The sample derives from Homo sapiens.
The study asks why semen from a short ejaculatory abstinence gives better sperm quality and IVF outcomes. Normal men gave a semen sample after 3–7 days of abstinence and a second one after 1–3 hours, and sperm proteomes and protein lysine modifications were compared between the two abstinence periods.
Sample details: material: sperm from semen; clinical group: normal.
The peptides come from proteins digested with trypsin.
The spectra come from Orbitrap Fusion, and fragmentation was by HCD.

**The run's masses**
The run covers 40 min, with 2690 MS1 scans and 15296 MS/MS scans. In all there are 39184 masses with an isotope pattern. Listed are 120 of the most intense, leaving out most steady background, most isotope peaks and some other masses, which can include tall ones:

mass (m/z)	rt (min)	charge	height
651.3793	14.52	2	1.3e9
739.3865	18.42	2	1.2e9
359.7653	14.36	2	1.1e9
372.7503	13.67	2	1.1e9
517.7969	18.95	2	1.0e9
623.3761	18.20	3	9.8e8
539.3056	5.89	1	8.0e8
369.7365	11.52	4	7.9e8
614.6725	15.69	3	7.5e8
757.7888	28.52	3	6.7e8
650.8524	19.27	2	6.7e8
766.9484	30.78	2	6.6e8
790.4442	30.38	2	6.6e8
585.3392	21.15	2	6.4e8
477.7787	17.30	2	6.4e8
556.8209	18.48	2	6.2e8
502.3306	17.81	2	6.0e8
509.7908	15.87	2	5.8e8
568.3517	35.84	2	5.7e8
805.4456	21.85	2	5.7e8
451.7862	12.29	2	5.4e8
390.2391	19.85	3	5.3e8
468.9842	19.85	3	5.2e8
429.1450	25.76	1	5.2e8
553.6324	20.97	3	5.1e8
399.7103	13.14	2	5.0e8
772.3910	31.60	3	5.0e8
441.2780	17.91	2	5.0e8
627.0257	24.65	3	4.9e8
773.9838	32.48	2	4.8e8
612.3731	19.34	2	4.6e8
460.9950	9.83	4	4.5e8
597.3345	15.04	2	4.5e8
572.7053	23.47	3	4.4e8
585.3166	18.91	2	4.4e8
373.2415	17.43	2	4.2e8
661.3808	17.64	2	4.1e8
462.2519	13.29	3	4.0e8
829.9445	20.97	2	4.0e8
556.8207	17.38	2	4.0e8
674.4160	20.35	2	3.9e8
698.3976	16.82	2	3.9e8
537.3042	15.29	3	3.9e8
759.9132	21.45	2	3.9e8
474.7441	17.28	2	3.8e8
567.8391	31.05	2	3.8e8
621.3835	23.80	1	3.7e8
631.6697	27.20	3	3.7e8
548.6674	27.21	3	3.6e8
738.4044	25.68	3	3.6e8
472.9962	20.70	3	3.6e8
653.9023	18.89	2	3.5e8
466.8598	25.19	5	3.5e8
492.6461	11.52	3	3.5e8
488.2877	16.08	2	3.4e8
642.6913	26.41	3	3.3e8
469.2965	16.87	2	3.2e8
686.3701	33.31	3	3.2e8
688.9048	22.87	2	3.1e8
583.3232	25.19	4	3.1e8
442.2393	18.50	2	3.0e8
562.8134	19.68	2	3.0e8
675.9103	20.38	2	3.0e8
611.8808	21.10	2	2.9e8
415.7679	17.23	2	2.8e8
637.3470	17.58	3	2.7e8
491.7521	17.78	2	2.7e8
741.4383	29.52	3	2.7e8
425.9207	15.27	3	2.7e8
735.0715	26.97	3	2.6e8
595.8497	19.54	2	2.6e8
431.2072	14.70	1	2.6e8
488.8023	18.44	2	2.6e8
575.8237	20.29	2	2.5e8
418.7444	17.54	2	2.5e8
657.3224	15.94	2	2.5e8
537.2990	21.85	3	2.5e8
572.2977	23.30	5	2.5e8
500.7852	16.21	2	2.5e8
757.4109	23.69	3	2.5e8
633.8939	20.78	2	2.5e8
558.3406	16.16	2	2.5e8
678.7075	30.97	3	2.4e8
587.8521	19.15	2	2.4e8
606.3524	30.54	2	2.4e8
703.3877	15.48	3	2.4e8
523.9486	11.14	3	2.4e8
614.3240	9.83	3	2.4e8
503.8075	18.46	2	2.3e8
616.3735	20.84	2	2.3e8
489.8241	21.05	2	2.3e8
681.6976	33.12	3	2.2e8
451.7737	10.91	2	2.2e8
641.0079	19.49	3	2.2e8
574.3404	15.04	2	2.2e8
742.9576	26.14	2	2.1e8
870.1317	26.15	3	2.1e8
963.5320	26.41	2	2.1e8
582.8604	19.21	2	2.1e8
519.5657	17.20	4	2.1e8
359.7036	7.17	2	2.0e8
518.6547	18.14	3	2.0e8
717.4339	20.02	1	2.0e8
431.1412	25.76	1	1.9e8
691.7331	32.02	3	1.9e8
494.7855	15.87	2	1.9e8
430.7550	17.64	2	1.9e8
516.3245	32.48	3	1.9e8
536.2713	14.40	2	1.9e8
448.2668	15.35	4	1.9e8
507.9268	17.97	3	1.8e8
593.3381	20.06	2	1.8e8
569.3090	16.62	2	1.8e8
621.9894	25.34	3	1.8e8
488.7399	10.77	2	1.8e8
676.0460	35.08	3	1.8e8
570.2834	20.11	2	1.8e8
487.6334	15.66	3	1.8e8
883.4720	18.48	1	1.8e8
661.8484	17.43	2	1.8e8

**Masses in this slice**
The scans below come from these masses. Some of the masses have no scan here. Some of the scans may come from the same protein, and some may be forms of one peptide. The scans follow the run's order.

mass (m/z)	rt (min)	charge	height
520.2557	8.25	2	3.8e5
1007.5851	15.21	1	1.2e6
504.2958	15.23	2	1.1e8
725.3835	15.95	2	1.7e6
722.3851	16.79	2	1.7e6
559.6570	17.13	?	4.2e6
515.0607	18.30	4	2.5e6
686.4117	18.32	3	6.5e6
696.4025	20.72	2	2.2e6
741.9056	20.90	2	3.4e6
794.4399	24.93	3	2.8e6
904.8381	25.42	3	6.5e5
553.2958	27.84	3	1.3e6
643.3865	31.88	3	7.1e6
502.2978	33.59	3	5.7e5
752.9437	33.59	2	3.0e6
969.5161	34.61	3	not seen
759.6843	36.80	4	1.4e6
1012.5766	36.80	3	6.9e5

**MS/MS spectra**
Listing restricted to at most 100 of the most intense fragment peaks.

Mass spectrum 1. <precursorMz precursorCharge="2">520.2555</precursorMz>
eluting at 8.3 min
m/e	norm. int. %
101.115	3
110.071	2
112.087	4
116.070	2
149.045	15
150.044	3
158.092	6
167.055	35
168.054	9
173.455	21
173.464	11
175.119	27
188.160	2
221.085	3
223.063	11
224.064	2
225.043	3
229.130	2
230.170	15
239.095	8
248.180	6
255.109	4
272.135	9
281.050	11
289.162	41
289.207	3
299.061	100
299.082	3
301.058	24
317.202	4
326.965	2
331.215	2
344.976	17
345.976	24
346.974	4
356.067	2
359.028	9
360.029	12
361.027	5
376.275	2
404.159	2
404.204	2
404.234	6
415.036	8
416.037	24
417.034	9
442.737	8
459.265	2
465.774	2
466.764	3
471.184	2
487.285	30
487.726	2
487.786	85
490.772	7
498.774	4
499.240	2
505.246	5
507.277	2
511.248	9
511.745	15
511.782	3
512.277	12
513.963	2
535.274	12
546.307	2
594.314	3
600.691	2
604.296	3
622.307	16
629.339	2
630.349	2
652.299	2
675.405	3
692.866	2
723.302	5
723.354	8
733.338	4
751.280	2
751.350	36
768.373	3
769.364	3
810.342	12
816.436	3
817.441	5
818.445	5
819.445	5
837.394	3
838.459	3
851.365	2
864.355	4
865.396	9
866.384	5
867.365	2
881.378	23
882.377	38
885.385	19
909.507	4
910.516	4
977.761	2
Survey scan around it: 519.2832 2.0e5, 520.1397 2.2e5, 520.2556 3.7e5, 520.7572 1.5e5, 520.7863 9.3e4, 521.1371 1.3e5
Suggested sequence: (tmt)-SSMSENR
Est. probability: 0.99
Close rivals: nothing close
Fragment ions:
112.09 Imm-R-NH3
158.09 y1-NH3
175.12 y1
230.17 intact tag
272.14 y2-NH3
289.16 y2
289.21 a1
317.20 b1
404.23 b2
507.28 a3
511.25 p-H2O^2
511.75 p-NH3^2
535.27 b3
594.31 a4
604.30 b4-H2O
622.31 b4
723.35 a5
733.34 b5-H2O
751.35 b5
837.39 a6
865.40 b6

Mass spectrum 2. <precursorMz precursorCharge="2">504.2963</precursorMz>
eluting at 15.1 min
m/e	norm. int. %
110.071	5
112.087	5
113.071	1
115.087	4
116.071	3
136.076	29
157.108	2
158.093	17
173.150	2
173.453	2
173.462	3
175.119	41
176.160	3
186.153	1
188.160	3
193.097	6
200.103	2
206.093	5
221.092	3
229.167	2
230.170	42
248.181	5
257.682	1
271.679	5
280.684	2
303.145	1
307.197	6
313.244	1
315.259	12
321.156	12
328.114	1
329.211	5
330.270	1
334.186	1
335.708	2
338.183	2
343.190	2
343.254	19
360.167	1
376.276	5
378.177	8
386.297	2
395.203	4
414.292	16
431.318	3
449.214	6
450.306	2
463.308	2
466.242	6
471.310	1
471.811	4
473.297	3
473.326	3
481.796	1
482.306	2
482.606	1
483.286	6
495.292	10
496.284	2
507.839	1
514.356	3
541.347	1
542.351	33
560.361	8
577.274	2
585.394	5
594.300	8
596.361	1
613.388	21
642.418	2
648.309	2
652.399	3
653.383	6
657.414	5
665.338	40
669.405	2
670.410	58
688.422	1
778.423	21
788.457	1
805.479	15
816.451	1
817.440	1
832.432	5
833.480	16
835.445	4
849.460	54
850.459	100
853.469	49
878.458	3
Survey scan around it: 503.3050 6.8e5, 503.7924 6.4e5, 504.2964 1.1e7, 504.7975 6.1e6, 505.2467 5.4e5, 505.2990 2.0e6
Suggested sequence: (tmt)-LAQAGYR
Est. probability: 0.99
Close rivals: nothing close
Fragment ions:
112.09 Imm-R-NH3
136.08 Imm-Y
157.11 y1-H2O
158.09 y1-NH3
175.12 y1
193.10 int GY-CO
200.10 int AQ
221.09 int GY
230.17 intact tag
315.26 a1
321.16 y2-NH3
338.18 y2
343.25 b1
378.18 y3-NH3
386.30 a2
395.20 y3
414.29 b2
449.21 y4-NH3
466.24 y4
495.29 p-H2O^2
514.36 a3
542.35 b3
577.27 y5-NH3
585.39 a4
594.30 y5
596.36 b4-NH3
613.39 b4
642.42 a5
648.31 y6-NH3
652.40 b5-H2O
653.38 b5-NH3
665.34 y6
670.41 b5
805.48 a6
816.45 b6-NH3
833.48 b6

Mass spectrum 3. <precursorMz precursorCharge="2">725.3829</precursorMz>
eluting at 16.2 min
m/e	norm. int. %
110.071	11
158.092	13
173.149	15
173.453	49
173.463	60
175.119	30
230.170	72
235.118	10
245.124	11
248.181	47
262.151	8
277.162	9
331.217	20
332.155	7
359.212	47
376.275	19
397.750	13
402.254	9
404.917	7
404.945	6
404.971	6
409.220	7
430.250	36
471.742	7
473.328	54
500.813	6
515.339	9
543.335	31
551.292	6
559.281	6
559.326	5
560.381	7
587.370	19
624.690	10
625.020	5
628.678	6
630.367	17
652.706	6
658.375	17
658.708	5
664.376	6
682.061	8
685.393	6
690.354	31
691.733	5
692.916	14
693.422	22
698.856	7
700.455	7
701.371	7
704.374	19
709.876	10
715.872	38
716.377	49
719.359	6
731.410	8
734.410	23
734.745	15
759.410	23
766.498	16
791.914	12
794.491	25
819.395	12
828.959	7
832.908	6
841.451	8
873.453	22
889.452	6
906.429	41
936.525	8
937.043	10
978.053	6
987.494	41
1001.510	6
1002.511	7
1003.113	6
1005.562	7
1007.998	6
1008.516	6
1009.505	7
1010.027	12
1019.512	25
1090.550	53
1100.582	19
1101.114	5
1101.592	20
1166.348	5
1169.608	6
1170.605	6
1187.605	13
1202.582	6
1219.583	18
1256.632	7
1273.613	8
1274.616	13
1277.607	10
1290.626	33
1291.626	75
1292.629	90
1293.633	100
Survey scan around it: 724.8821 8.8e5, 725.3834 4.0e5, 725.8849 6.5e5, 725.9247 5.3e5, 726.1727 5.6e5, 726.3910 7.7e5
Suggested sequence: (tmt)-EALSEGGNLSSR isolated at M+1
Est. probability: 0.99
Close rivals: nothing close
Fragment ions:
158.09 y1-NH3
175.12 y1
230.17 intact tag
245.12 y2-NH3
262.15 y2
331.22 a1
332.16 y3-NH3
359.21 b1
402.25 a2
430.25 b2
515.34 a3
543.34 b3
559.28 y5-NH3
630.37 b4
690.35 y7
715.87 p-H2O^2
716.38 p-H2O^2 iso1
731.41 a5
759.41 b5
819.40 y8
873.45 b7
906.43 y9
987.49 b8
1001.51 y10-H2O
1002.51 y10-H2O iso1
1019.51 y10
1090.55 y11
1100.58 b9
1101.59 b9 iso1
1169.61 b10-H2O
1170.61 b10-H2O iso1
1187.61 b10
1256.63 b11-H2O

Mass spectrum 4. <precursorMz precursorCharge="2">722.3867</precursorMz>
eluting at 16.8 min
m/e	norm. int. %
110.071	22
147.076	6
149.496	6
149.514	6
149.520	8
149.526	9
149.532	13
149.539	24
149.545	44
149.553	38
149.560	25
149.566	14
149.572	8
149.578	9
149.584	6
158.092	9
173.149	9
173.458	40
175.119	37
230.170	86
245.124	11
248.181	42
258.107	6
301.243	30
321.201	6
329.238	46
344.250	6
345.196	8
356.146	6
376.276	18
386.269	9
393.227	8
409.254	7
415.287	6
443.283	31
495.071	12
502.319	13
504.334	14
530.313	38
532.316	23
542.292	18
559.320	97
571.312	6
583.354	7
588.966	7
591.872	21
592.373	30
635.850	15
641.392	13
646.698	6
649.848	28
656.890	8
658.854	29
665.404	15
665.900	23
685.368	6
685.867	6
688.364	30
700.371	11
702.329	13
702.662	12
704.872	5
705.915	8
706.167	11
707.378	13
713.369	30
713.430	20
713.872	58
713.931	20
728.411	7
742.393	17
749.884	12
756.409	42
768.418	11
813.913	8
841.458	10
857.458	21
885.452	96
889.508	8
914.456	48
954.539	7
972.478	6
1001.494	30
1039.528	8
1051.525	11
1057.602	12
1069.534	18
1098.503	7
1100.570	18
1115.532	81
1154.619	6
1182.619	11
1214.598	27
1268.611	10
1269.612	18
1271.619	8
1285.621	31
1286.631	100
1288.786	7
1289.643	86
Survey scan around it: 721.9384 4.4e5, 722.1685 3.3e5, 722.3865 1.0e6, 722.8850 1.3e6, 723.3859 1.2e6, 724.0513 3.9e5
Suggested sequence: (tmt)-VNSPEEPSLSR
Est. probability: 0.99
Close rivals: nothing close
Fragment ions:
158.09 y1-NH3
175.12 y1
230.17 intact tag
245.12 y2-NH3
301.24 a1
329.24 b1
356.15 int PEE
415.29 a2
443.28 b2
502.32 a3
530.31 b3
542.29 y5-NH3
559.32 y5
688.36 y6
713.87 p-NH3^2
728.41 a5
756.41 b5
857.46 a6
885.45 b6
914.46 y8
1001.49 y9
1051.53 b8-H2O
1069.53 b8
1098.50 y10-NH3
1115.53 y10
1154.62 a9
1182.62 b9

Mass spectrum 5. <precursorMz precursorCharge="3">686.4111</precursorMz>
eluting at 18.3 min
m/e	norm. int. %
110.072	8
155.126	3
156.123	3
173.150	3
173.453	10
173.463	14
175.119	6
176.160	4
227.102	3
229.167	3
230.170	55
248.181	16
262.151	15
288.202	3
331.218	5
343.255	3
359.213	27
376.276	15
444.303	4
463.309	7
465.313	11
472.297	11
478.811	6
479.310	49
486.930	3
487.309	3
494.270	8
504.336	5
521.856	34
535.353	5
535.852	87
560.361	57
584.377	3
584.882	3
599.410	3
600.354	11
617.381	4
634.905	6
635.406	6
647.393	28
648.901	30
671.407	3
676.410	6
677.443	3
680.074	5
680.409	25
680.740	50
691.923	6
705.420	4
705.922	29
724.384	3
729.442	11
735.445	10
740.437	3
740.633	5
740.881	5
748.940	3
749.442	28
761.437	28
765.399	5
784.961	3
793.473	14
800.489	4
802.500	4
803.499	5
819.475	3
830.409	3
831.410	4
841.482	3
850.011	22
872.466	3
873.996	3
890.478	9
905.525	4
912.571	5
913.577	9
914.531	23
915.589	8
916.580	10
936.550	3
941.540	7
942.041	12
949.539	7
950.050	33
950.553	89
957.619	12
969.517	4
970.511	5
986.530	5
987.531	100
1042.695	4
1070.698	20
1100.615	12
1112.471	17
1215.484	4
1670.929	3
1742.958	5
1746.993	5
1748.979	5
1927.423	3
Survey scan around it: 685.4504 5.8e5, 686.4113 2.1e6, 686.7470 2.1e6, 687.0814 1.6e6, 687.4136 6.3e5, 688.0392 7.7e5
Suggested sequence: (tmt)-EIQK(tmt)LPENSPSK(tmt)
Est. probability: 0.99
Close rivals: nothing close
Fragment ions:
227.10 int PE
230.17 intact tag
331.22 a1
359.21 b1
376.28 y1
444.30 a2
463.31 y2
472.30 b2
479.31 b4^2
494.27 y7^2
535.85 b5^2
560.36 y3
584.38 b6^2
584.88 b6^2 iso1
599.41 int IQK(tmt)
600.35 b3
647.39 y4
648.90 b7^2
680.41 p-H2O^3
680.74 p-NH3^3
705.92 b8^2
729.44 y9^2
740.44 b9-H2O^2
749.44 b9^2
761.44 y5
784.96 y10-NH3^2
793.47 y10^2
841.48 b11^2
850.01 y11^2
872.47 y6-H2O
890.48 y6
957.62 b4
969.52 y7-H2O
970.51 y7-NH3
987.53 y7
1070.70 b5
1100.62 y8

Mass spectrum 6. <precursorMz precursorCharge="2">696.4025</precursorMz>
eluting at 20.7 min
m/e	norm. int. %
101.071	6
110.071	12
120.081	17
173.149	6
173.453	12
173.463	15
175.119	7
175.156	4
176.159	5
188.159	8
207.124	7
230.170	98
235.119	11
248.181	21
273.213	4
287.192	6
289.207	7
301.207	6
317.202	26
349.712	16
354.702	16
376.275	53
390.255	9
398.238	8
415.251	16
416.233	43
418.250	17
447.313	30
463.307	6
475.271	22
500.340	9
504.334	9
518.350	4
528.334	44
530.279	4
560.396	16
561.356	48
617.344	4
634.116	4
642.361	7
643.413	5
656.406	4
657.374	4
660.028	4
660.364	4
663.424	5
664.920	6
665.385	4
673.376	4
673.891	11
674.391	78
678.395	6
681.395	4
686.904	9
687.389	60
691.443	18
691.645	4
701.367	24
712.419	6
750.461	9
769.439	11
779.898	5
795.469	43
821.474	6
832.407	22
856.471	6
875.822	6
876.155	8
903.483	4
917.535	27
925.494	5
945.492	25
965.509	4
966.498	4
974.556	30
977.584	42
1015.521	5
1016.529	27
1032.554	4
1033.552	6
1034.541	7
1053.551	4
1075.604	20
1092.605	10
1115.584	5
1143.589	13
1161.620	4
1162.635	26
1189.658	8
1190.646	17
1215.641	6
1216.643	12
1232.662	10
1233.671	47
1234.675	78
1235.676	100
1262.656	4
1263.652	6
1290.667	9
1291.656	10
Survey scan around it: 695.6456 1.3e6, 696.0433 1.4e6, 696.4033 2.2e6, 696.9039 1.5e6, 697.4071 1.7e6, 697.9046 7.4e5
Suggested sequence: (tmt)-STGPEMLAK(tmt)
Est. probability: 0.99
Close rivals: nothing close
Fragment ions:
230.17 intact tag
289.21 a1
317.20 b1
376.28 y1
390.26 a2
418.25 b2
447.31 y2
475.27 b3
560.40 y3
673.38 a5
691.44 y4
701.37 b5
832.41 b6
917.54 y6
945.49 b7
974.56 y7
1016.53 b8
1075.60 y8

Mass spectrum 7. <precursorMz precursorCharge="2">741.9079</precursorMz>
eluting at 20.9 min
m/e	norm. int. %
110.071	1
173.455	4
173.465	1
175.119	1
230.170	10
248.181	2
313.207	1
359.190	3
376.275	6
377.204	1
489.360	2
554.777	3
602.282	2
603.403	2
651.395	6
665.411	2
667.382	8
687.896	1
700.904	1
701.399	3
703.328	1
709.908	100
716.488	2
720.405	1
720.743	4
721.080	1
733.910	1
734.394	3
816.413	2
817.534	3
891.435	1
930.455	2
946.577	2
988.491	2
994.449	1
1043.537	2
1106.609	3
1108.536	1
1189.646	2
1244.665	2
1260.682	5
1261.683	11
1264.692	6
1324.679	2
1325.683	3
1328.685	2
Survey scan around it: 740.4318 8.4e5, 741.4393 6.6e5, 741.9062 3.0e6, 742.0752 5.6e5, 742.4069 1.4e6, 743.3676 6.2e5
Suggested sequence: (tmt)-M(ox)C(cam)ETLNLK(tmt)
Est. probability: 0.90
Close rivals: nothing close
Fragment ions:
230.17 intact tag
376.28 y1
377.20 b1
489.36 y2
602.28 b3-CH4SO
603.40 y3
703.33 b4-CH4SO
709.91 p-CH4SO^2
716.49 y4
816.41 b5-CH4SO
817.53 y5
930.46 b6-CH4SO
946.58 y6
994.45 b6
1043.54 b7-CH4SO
1106.61 y7

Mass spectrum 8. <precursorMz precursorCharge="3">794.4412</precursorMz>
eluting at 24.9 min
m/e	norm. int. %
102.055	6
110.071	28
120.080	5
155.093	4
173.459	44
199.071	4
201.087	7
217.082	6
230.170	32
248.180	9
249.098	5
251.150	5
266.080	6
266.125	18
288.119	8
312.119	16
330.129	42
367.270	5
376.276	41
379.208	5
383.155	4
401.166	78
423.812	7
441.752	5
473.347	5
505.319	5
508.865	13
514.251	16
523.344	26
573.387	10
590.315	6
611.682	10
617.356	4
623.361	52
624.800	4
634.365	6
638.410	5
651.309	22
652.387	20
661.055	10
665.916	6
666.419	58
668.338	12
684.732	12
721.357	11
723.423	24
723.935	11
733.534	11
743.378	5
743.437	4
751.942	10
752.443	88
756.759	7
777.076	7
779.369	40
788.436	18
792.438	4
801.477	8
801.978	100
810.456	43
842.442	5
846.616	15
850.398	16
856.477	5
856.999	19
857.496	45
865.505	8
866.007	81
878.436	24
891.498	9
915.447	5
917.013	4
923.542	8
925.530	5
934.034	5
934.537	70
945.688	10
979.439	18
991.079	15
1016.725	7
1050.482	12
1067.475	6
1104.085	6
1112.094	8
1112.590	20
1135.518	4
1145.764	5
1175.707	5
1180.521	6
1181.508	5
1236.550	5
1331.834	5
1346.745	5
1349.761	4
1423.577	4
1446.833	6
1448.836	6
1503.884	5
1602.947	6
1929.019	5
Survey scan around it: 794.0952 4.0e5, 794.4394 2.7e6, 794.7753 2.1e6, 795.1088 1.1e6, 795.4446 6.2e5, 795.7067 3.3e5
Suggested sequence: (ac)-ASEALHQVGDGEEAVLK(tmt)K(tmt)
Est. probability: 0.99
Close rivals: nothing close
Fragment ions:
102.06 Imm-E
110.07 Imm-H
199.07 int SE-H2O
201.09 b2
217.08 int SE
230.17 intact tag
251.15 int LH
266.13 int HQ
288.12 int SEA
312.12 b3-H2O
330.13 b3
367.27 y2^2
376.28 y1
379.21 int LHQ
383.16 b4-H2O
401.17 b4
423.81 y3^2
473.35 y4^2
508.87 y5^2
514.25 b5
573.39 y6^2
651.31 b6
666.42 y8^2
684.73 y15^3
723.94 y9^2
733.53 y2
743.44 y10-H2O^2
752.44 y10^2
756.76 y17^3
779.37 b7
788.44 p-H2O^3
801.98 y11^2
846.62 y3
857.00 y12-H2O^2
857.50 y12-NH3^2
866.01 y12^2
878.44 b8
925.53 y13-H2O^2
934.54 y13^2
945.69 y4
991.08 y14^2
1016.73 y5
1050.48 b10
1145.76 y6
1236.55 b12
1331.83 y8
1503.88 y10
1602.95 y11

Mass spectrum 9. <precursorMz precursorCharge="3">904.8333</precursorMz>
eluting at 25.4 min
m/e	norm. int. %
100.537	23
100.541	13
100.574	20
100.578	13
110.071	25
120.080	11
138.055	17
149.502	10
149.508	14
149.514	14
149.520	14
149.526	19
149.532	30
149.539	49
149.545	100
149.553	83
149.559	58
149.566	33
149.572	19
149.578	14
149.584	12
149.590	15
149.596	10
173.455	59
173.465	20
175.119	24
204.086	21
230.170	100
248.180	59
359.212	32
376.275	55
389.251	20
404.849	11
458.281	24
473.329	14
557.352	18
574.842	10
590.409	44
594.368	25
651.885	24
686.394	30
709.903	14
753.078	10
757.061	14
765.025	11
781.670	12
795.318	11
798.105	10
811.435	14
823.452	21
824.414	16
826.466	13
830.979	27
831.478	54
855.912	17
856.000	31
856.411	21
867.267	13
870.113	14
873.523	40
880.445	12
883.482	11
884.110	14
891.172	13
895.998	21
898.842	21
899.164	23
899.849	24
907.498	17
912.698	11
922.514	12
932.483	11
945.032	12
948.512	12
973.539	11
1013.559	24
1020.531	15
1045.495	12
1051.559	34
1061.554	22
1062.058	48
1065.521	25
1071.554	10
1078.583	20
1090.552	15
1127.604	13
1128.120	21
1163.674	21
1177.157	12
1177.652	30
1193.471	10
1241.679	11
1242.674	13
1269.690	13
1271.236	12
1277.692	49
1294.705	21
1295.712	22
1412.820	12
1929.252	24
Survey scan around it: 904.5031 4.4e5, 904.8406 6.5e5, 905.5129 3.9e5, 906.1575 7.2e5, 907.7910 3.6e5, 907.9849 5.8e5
Suggested sequence: no reliable match
A peptide near this m/z would explain some peaks: (tmt)-EVVEHVEPLRPYESLDTLK(tmt) (3+, m/z 904.51): y1 376.28, b2 458.28, b3 557.35, y3 590.41, b4 686.39, b5 823.45, b6 922.51, b7 1051.56, y9 1294.71

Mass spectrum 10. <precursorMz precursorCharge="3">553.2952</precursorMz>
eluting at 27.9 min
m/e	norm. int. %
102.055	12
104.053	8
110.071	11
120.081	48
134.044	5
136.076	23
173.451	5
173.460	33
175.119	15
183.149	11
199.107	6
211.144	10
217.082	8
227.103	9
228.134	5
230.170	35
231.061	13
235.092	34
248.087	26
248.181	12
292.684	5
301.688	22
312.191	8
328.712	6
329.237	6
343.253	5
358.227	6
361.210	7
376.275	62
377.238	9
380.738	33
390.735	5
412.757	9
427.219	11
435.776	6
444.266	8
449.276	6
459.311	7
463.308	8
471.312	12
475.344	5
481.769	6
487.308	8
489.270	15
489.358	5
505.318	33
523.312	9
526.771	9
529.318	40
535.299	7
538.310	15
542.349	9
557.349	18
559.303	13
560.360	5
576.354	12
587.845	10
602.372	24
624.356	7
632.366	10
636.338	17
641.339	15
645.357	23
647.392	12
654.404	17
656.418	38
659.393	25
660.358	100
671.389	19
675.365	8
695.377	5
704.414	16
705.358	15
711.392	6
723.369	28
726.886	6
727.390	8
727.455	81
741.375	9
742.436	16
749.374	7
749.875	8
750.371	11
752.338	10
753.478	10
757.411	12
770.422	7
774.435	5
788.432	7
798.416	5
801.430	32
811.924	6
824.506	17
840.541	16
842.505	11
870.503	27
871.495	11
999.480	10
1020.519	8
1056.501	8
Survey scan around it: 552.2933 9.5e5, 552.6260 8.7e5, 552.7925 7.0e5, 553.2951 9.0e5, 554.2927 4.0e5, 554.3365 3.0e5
Suggested sequence: (tmt)-MQFSFEGPEK(tmt)
Est. probability: 0.99
Close rivals: nothing close
Fragment ions:
102.06 Imm-E
104.05 Imm-M
120.08 Imm-F
230.17 intact tag
292.68 y3-H2O^2
301.69 y3^2
361.21 b1
376.28 y1
487.31 y2-H2O
489.27 b2
505.32 y2
602.37 y3
636.34 b3
659.39 y4
695.38 a4
705.36 b4-H2O
723.37 b4
770.42 y5-H2O
788.43 y5
999.48 b6
1056.50 b7

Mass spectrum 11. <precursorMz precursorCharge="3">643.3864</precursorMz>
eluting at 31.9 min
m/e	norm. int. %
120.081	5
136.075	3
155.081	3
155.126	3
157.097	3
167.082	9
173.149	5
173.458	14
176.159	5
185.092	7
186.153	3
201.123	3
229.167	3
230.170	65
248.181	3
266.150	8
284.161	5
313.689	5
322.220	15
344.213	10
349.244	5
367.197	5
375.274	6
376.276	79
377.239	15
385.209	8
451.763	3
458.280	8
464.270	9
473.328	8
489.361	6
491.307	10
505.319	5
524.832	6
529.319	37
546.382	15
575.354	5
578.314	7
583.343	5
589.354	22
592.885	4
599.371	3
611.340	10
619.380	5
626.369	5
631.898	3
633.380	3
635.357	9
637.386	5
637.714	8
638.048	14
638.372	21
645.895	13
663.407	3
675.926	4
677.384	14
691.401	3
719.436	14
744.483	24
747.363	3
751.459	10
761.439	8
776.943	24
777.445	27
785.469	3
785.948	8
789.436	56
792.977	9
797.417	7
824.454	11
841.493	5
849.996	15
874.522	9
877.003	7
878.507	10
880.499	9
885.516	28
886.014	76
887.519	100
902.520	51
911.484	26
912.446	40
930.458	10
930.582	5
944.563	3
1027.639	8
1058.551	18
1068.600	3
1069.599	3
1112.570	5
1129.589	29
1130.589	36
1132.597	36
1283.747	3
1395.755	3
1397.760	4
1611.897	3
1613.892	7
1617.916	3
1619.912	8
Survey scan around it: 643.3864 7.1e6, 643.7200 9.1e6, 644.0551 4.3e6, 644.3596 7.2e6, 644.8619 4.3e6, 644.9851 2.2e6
Suggested sequence: (tmt)-NFSIK(tmt)EIFDK(tmt)
Est. probability: 0.99
Close rivals: nothing close
Fragment ions:
120.08 Imm-F
230.17 intact tag
344.21 b1
376.28 y1
491.31 y2
524.83 b5^2
578.31 b3
589.35 b6^2
619.38 y6^2
637.39 p-H2O^3
637.71 p-NH3^3
638.05 p-NH3^3 iso1
638.37 y3
645.90 b7^2
663.41 a4
675.93 y7^2
691.40 b4
719.44 b8^2
751.46 y4
776.94 b9^2
777.45 b9^2 iso1
792.98 y9^2
880.50 y5

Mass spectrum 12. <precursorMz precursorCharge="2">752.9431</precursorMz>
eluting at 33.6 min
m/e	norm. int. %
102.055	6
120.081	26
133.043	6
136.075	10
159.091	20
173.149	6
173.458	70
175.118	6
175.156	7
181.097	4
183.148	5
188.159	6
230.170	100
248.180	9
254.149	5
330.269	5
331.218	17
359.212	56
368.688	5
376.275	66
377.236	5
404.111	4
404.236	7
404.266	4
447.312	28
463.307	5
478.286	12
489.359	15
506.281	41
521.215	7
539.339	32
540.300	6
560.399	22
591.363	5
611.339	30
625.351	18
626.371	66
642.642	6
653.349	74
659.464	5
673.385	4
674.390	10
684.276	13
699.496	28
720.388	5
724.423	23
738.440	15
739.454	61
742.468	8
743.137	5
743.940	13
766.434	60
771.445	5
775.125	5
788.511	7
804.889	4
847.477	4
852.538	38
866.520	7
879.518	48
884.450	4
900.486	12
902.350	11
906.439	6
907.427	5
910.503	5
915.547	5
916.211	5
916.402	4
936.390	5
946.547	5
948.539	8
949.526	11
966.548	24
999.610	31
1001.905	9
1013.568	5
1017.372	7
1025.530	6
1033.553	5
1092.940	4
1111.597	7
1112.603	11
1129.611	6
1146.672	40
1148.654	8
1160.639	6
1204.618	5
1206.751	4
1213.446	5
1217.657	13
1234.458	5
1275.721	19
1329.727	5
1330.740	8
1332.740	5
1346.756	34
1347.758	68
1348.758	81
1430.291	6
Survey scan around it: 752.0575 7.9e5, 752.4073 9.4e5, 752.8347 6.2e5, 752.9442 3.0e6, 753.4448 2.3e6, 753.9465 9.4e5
Suggested sequence: (tmt)-EFFILSYK(tmt)
Est. probability: 0.99
Close rivals: nothing close
Fragment ions:
102.06 Imm-E
120.08 Imm-F
136.08 Imm-Y
230.17 intact tag
331.22 a1
359.21 b1
376.28 y1
478.29 a2
506.28 b2
539.34 y2
625.35 a3
626.37 y3
653.35 b3
738.44 a4
739.45 y4
743.94 p-H2O^2
766.43 b4
852.54 y5
879.52 b5
948.54 b6-H2O
966.55 b6
999.61 y6
1111.60 b7-H2O
1129.61 b7
1146.67 y7

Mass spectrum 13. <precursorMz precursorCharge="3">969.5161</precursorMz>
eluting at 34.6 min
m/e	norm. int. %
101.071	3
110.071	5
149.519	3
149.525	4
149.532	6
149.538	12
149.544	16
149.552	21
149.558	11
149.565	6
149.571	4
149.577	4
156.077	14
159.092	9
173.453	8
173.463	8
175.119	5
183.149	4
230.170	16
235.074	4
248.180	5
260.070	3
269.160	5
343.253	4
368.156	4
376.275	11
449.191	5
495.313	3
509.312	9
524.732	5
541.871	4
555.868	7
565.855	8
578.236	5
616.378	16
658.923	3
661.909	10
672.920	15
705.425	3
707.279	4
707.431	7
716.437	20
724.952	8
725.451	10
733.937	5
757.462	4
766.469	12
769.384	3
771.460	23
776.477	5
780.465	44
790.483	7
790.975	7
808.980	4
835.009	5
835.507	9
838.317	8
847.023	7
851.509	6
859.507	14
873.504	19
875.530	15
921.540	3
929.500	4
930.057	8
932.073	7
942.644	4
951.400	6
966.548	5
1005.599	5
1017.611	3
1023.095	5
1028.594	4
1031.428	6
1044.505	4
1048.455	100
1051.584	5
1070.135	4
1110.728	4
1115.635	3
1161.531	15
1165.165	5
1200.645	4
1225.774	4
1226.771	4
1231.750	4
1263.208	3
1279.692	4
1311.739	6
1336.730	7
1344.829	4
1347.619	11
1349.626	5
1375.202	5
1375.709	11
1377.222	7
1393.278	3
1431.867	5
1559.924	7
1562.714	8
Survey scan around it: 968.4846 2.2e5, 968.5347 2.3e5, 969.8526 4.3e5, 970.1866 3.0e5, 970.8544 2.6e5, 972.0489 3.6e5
Suggested sequence: (tmt)-LMK(tmt)GEITLSQWIPLMEENC(cam)R
Est. probability: 0.99
Close rivals: nothing close
Fragment ions:
101.07 Imm-Q
159.09 Imm-W
175.12 y1
230.17 intact tag
343.25 b1
449.19 y3
509.31 b5^2
524.73 y8^2
565.86 b6^2
578.24 y4
616.38 b7^2
672.92 b8^2
707.28 y5
707.43 b9-H2O^2
716.44 b9^2
771.46 b10-H2O^2
780.47 b10^2
838.32 y6
873.50 b11^2
921.54 b12-NH3^2
951.40 y7
1017.61 b5
1031.43 y8-NH3
1048.46 y8
1161.53 y9
1165.17 b16^2
1231.75 b7
1344.83 b8
1347.62 y10
1431.87 b9
1559.92 b10
1562.71 y12

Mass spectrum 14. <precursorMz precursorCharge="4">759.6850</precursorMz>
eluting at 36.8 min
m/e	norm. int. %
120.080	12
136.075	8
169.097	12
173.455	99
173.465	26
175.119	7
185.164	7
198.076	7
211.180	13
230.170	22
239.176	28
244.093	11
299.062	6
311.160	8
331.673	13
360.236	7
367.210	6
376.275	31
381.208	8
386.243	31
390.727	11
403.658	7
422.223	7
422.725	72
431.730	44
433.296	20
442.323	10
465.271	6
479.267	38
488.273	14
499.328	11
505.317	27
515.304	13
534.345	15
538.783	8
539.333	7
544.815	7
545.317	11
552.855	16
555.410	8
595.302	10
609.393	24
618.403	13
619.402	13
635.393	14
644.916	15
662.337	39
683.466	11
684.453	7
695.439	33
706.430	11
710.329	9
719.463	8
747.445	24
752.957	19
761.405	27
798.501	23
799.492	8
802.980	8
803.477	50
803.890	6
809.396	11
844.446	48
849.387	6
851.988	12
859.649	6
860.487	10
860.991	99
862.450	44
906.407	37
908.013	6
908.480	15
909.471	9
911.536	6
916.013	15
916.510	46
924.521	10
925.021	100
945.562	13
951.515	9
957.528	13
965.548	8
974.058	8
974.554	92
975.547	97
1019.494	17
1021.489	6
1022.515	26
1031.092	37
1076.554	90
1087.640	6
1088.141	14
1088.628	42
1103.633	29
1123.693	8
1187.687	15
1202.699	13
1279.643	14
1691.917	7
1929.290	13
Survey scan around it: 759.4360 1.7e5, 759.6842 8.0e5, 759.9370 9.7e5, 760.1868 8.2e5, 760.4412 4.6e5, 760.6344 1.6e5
Suggested sequence: (tmt)-DLGM(ox)VTILVQDTDTALK(tmt)ELEK(tmt)
Est. probability: 0.99
Close rivals: nothing close
Fragment ions:
230.17 intact tag
244.09 int QD
376.28 y1
505.32 y2
515.30 b3
552.86 y5^2
609.39 y6^2
618.40 y3
644.92 y7^2
662.34 b4
695.44 y8^2
747.45 y4
752.96 y9^2
761.41 b5
803.48 y10^2
844.45 b6-H2O
851.99 y11-H2O^2
860.99 y11^2
862.45 b6
911.54 b7-CH4SO
916.01 y12-H2O^2
916.51 y12-NH3^2
925.02 y12^2
957.53 b7-H2O
965.55 y13-H2O^2
974.55 y13^2
975.55 b7
1031.09 y14^2
1087.64 y15^2
1088.14 y15^2 iso1
1088.63 b8
1123.69 b9-CH4SO
1187.69 b9
Probably mixed in: (tmt)-VILQDFTGVPAVVDFAAMR (3+, m/z 760.09): y1 175.12, b2 442.32, b3 555.41, y5 595.30, b4 683.47, y6 710.33, y7 809.40, b6 945.56, y10 1076.55, b8 1103.63, b9 1202.70

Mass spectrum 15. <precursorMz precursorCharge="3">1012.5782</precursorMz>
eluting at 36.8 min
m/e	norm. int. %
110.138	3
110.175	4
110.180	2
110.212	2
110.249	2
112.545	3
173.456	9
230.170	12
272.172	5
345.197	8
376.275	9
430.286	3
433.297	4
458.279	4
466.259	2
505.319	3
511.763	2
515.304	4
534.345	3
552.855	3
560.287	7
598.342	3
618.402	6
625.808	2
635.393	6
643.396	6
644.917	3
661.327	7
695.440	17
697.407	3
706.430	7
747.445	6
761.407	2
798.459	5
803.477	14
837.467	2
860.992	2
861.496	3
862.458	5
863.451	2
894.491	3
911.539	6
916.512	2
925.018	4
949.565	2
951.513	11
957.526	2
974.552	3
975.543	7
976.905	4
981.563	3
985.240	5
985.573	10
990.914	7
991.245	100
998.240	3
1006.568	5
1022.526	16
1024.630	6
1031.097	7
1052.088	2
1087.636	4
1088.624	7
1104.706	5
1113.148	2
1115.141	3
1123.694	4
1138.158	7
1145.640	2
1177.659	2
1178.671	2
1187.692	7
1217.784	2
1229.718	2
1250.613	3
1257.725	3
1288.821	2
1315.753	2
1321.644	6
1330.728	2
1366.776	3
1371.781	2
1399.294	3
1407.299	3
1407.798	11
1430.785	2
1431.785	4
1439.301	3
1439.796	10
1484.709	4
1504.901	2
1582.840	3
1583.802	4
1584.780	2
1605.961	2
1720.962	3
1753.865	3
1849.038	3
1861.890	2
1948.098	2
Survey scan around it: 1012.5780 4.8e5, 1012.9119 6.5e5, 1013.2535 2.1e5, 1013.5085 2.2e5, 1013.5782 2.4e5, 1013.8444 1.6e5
Same neutral mass as scan 14, in a different charge state and at about the same time. Shared peaks include that scan's y7^2, y8^2, y10^2, y11^2, y12^2, y13^2, y14^2 and y15^2.
Suggested sequence: (tmt)-DLGM(ox)VTILVQDTDTALK(tmt)ELEK(tmt)
Est. probability: 0.99
Close rivals: nothing close
Fragment ions:
230.17 intact tag
345.20 b1
376.28 y1
430.29 a2
458.28 b2
505.32 y2
515.30 b3
552.86 y5^2
598.34 b4-CH4SO
618.40 y3
644.92 y7^2
695.44 y8^2
697.41 b5-CH4SO
747.45 y4
761.41 b5
798.46 b6-CH4SO
803.48 y10^2
860.99 y11^2
861.50 y11^2 iso1
862.46 b6
911.54 b7-CH4SO
916.51 y12-NH3^2
925.02 y12^2
957.53 b7-H2O
974.55 y13^2
975.54 b7
991.25 p-CH4SO^3
1006.57 p-H2O^3
1024.63 b8-CH4SO
1031.10 y14^2
1087.64 y15^2
1088.62 b8
1104.71 y5
1123.69 b9-CH4SO
1138.16 y16^2
1187.69 b9
1217.78 y6
1288.82 y7
1315.75 b10
1330.73 b20^2
1366.78 b11-CH4SO
1430.79 b11
1504.90 y9
1605.96 y10
1720.96 y11
1849.04 y12
1948.10 y13

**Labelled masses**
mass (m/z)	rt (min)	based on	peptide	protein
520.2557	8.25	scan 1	(tmt)-SSMSENR	IQSEC1
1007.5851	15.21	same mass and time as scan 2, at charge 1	(tmt)-LAQAGYR	EPHX2 (or a close relative)
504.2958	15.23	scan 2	(tmt)-LAQAGYR	EPHX2 (or a close relative)
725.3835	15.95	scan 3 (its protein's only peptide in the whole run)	(tmt)-EALSEGGNLSSR isolated at M+1	CCDC168 (rests on one peptide)
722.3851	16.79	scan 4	(tmt)-VNSPEEPSLSR	EPHX2
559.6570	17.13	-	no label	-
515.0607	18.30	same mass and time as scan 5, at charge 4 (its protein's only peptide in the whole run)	(tmt)-EIQK(tmt)LPENSPSK(tmt)	ERO1B (rests on one peptide)
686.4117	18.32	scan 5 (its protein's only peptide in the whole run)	(tmt)-EIQK(tmt)LPENSPSK(tmt)	ERO1B (rests on one peptide)
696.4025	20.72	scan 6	(tmt)-STGPEMLAK(tmt)	TEX11
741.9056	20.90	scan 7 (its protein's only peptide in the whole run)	(tmt)-M(ox)C(cam)ETLNLK(tmt)	STAT6 (rests on one peptide)
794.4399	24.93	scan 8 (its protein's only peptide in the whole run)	(ac)-ASEALHQVGDGEEAVLK(tmt)K(tmt)	FNDC8 (rests on one peptide)
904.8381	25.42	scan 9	no label	-
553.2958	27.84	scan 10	(tmt)-MQFSFEGPEK(tmt)	IQSEC1
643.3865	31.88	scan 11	(tmt)-NFSIK(tmt)EIFDK(tmt)	EPHX2
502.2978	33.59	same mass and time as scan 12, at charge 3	(tmt)-EFFILSYK(tmt)	TEX11
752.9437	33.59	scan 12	(tmt)-EFFILSYK(tmt)	TEX11
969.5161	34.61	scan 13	(tmt)-LMK(tmt)GEITLSQWIPLMEENC(cam)R	EPHX2
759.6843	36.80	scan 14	(tmt)-DLGM(ox)VTILVQDTDTALK(tmt)ELEK(tmt)	EPHX2
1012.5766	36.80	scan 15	(tmt)-DLGM(ox)VTILVQDTDTALK(tmt)ELEK(tmt)	EPHX2

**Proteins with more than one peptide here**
- Scans 1 and 10: 2 peptides of IQ motif and SEC7 domain-containing protein 1 (IQSEC1, Q6DN90). These scans cover residues 159-165 and 177-186 of its 963 residues.
- Scans 2, 4, 11, 13, 14 and 15: 5 peptides of Bifunctional epoxide hydrolase 2 (EPHX2, P34913). These scans cover residues 53-72, 85-94, 195-215, 281-287 and 430-440 of its 555 residues. 1 of the peptides could also come from a close relative.
- Scans 6 and 12: 2 peptides of Testis-expressed protein 11 (TEX11, Q8IYF3). These scans cover residues 258-266 and 658-665 of its 940 residues.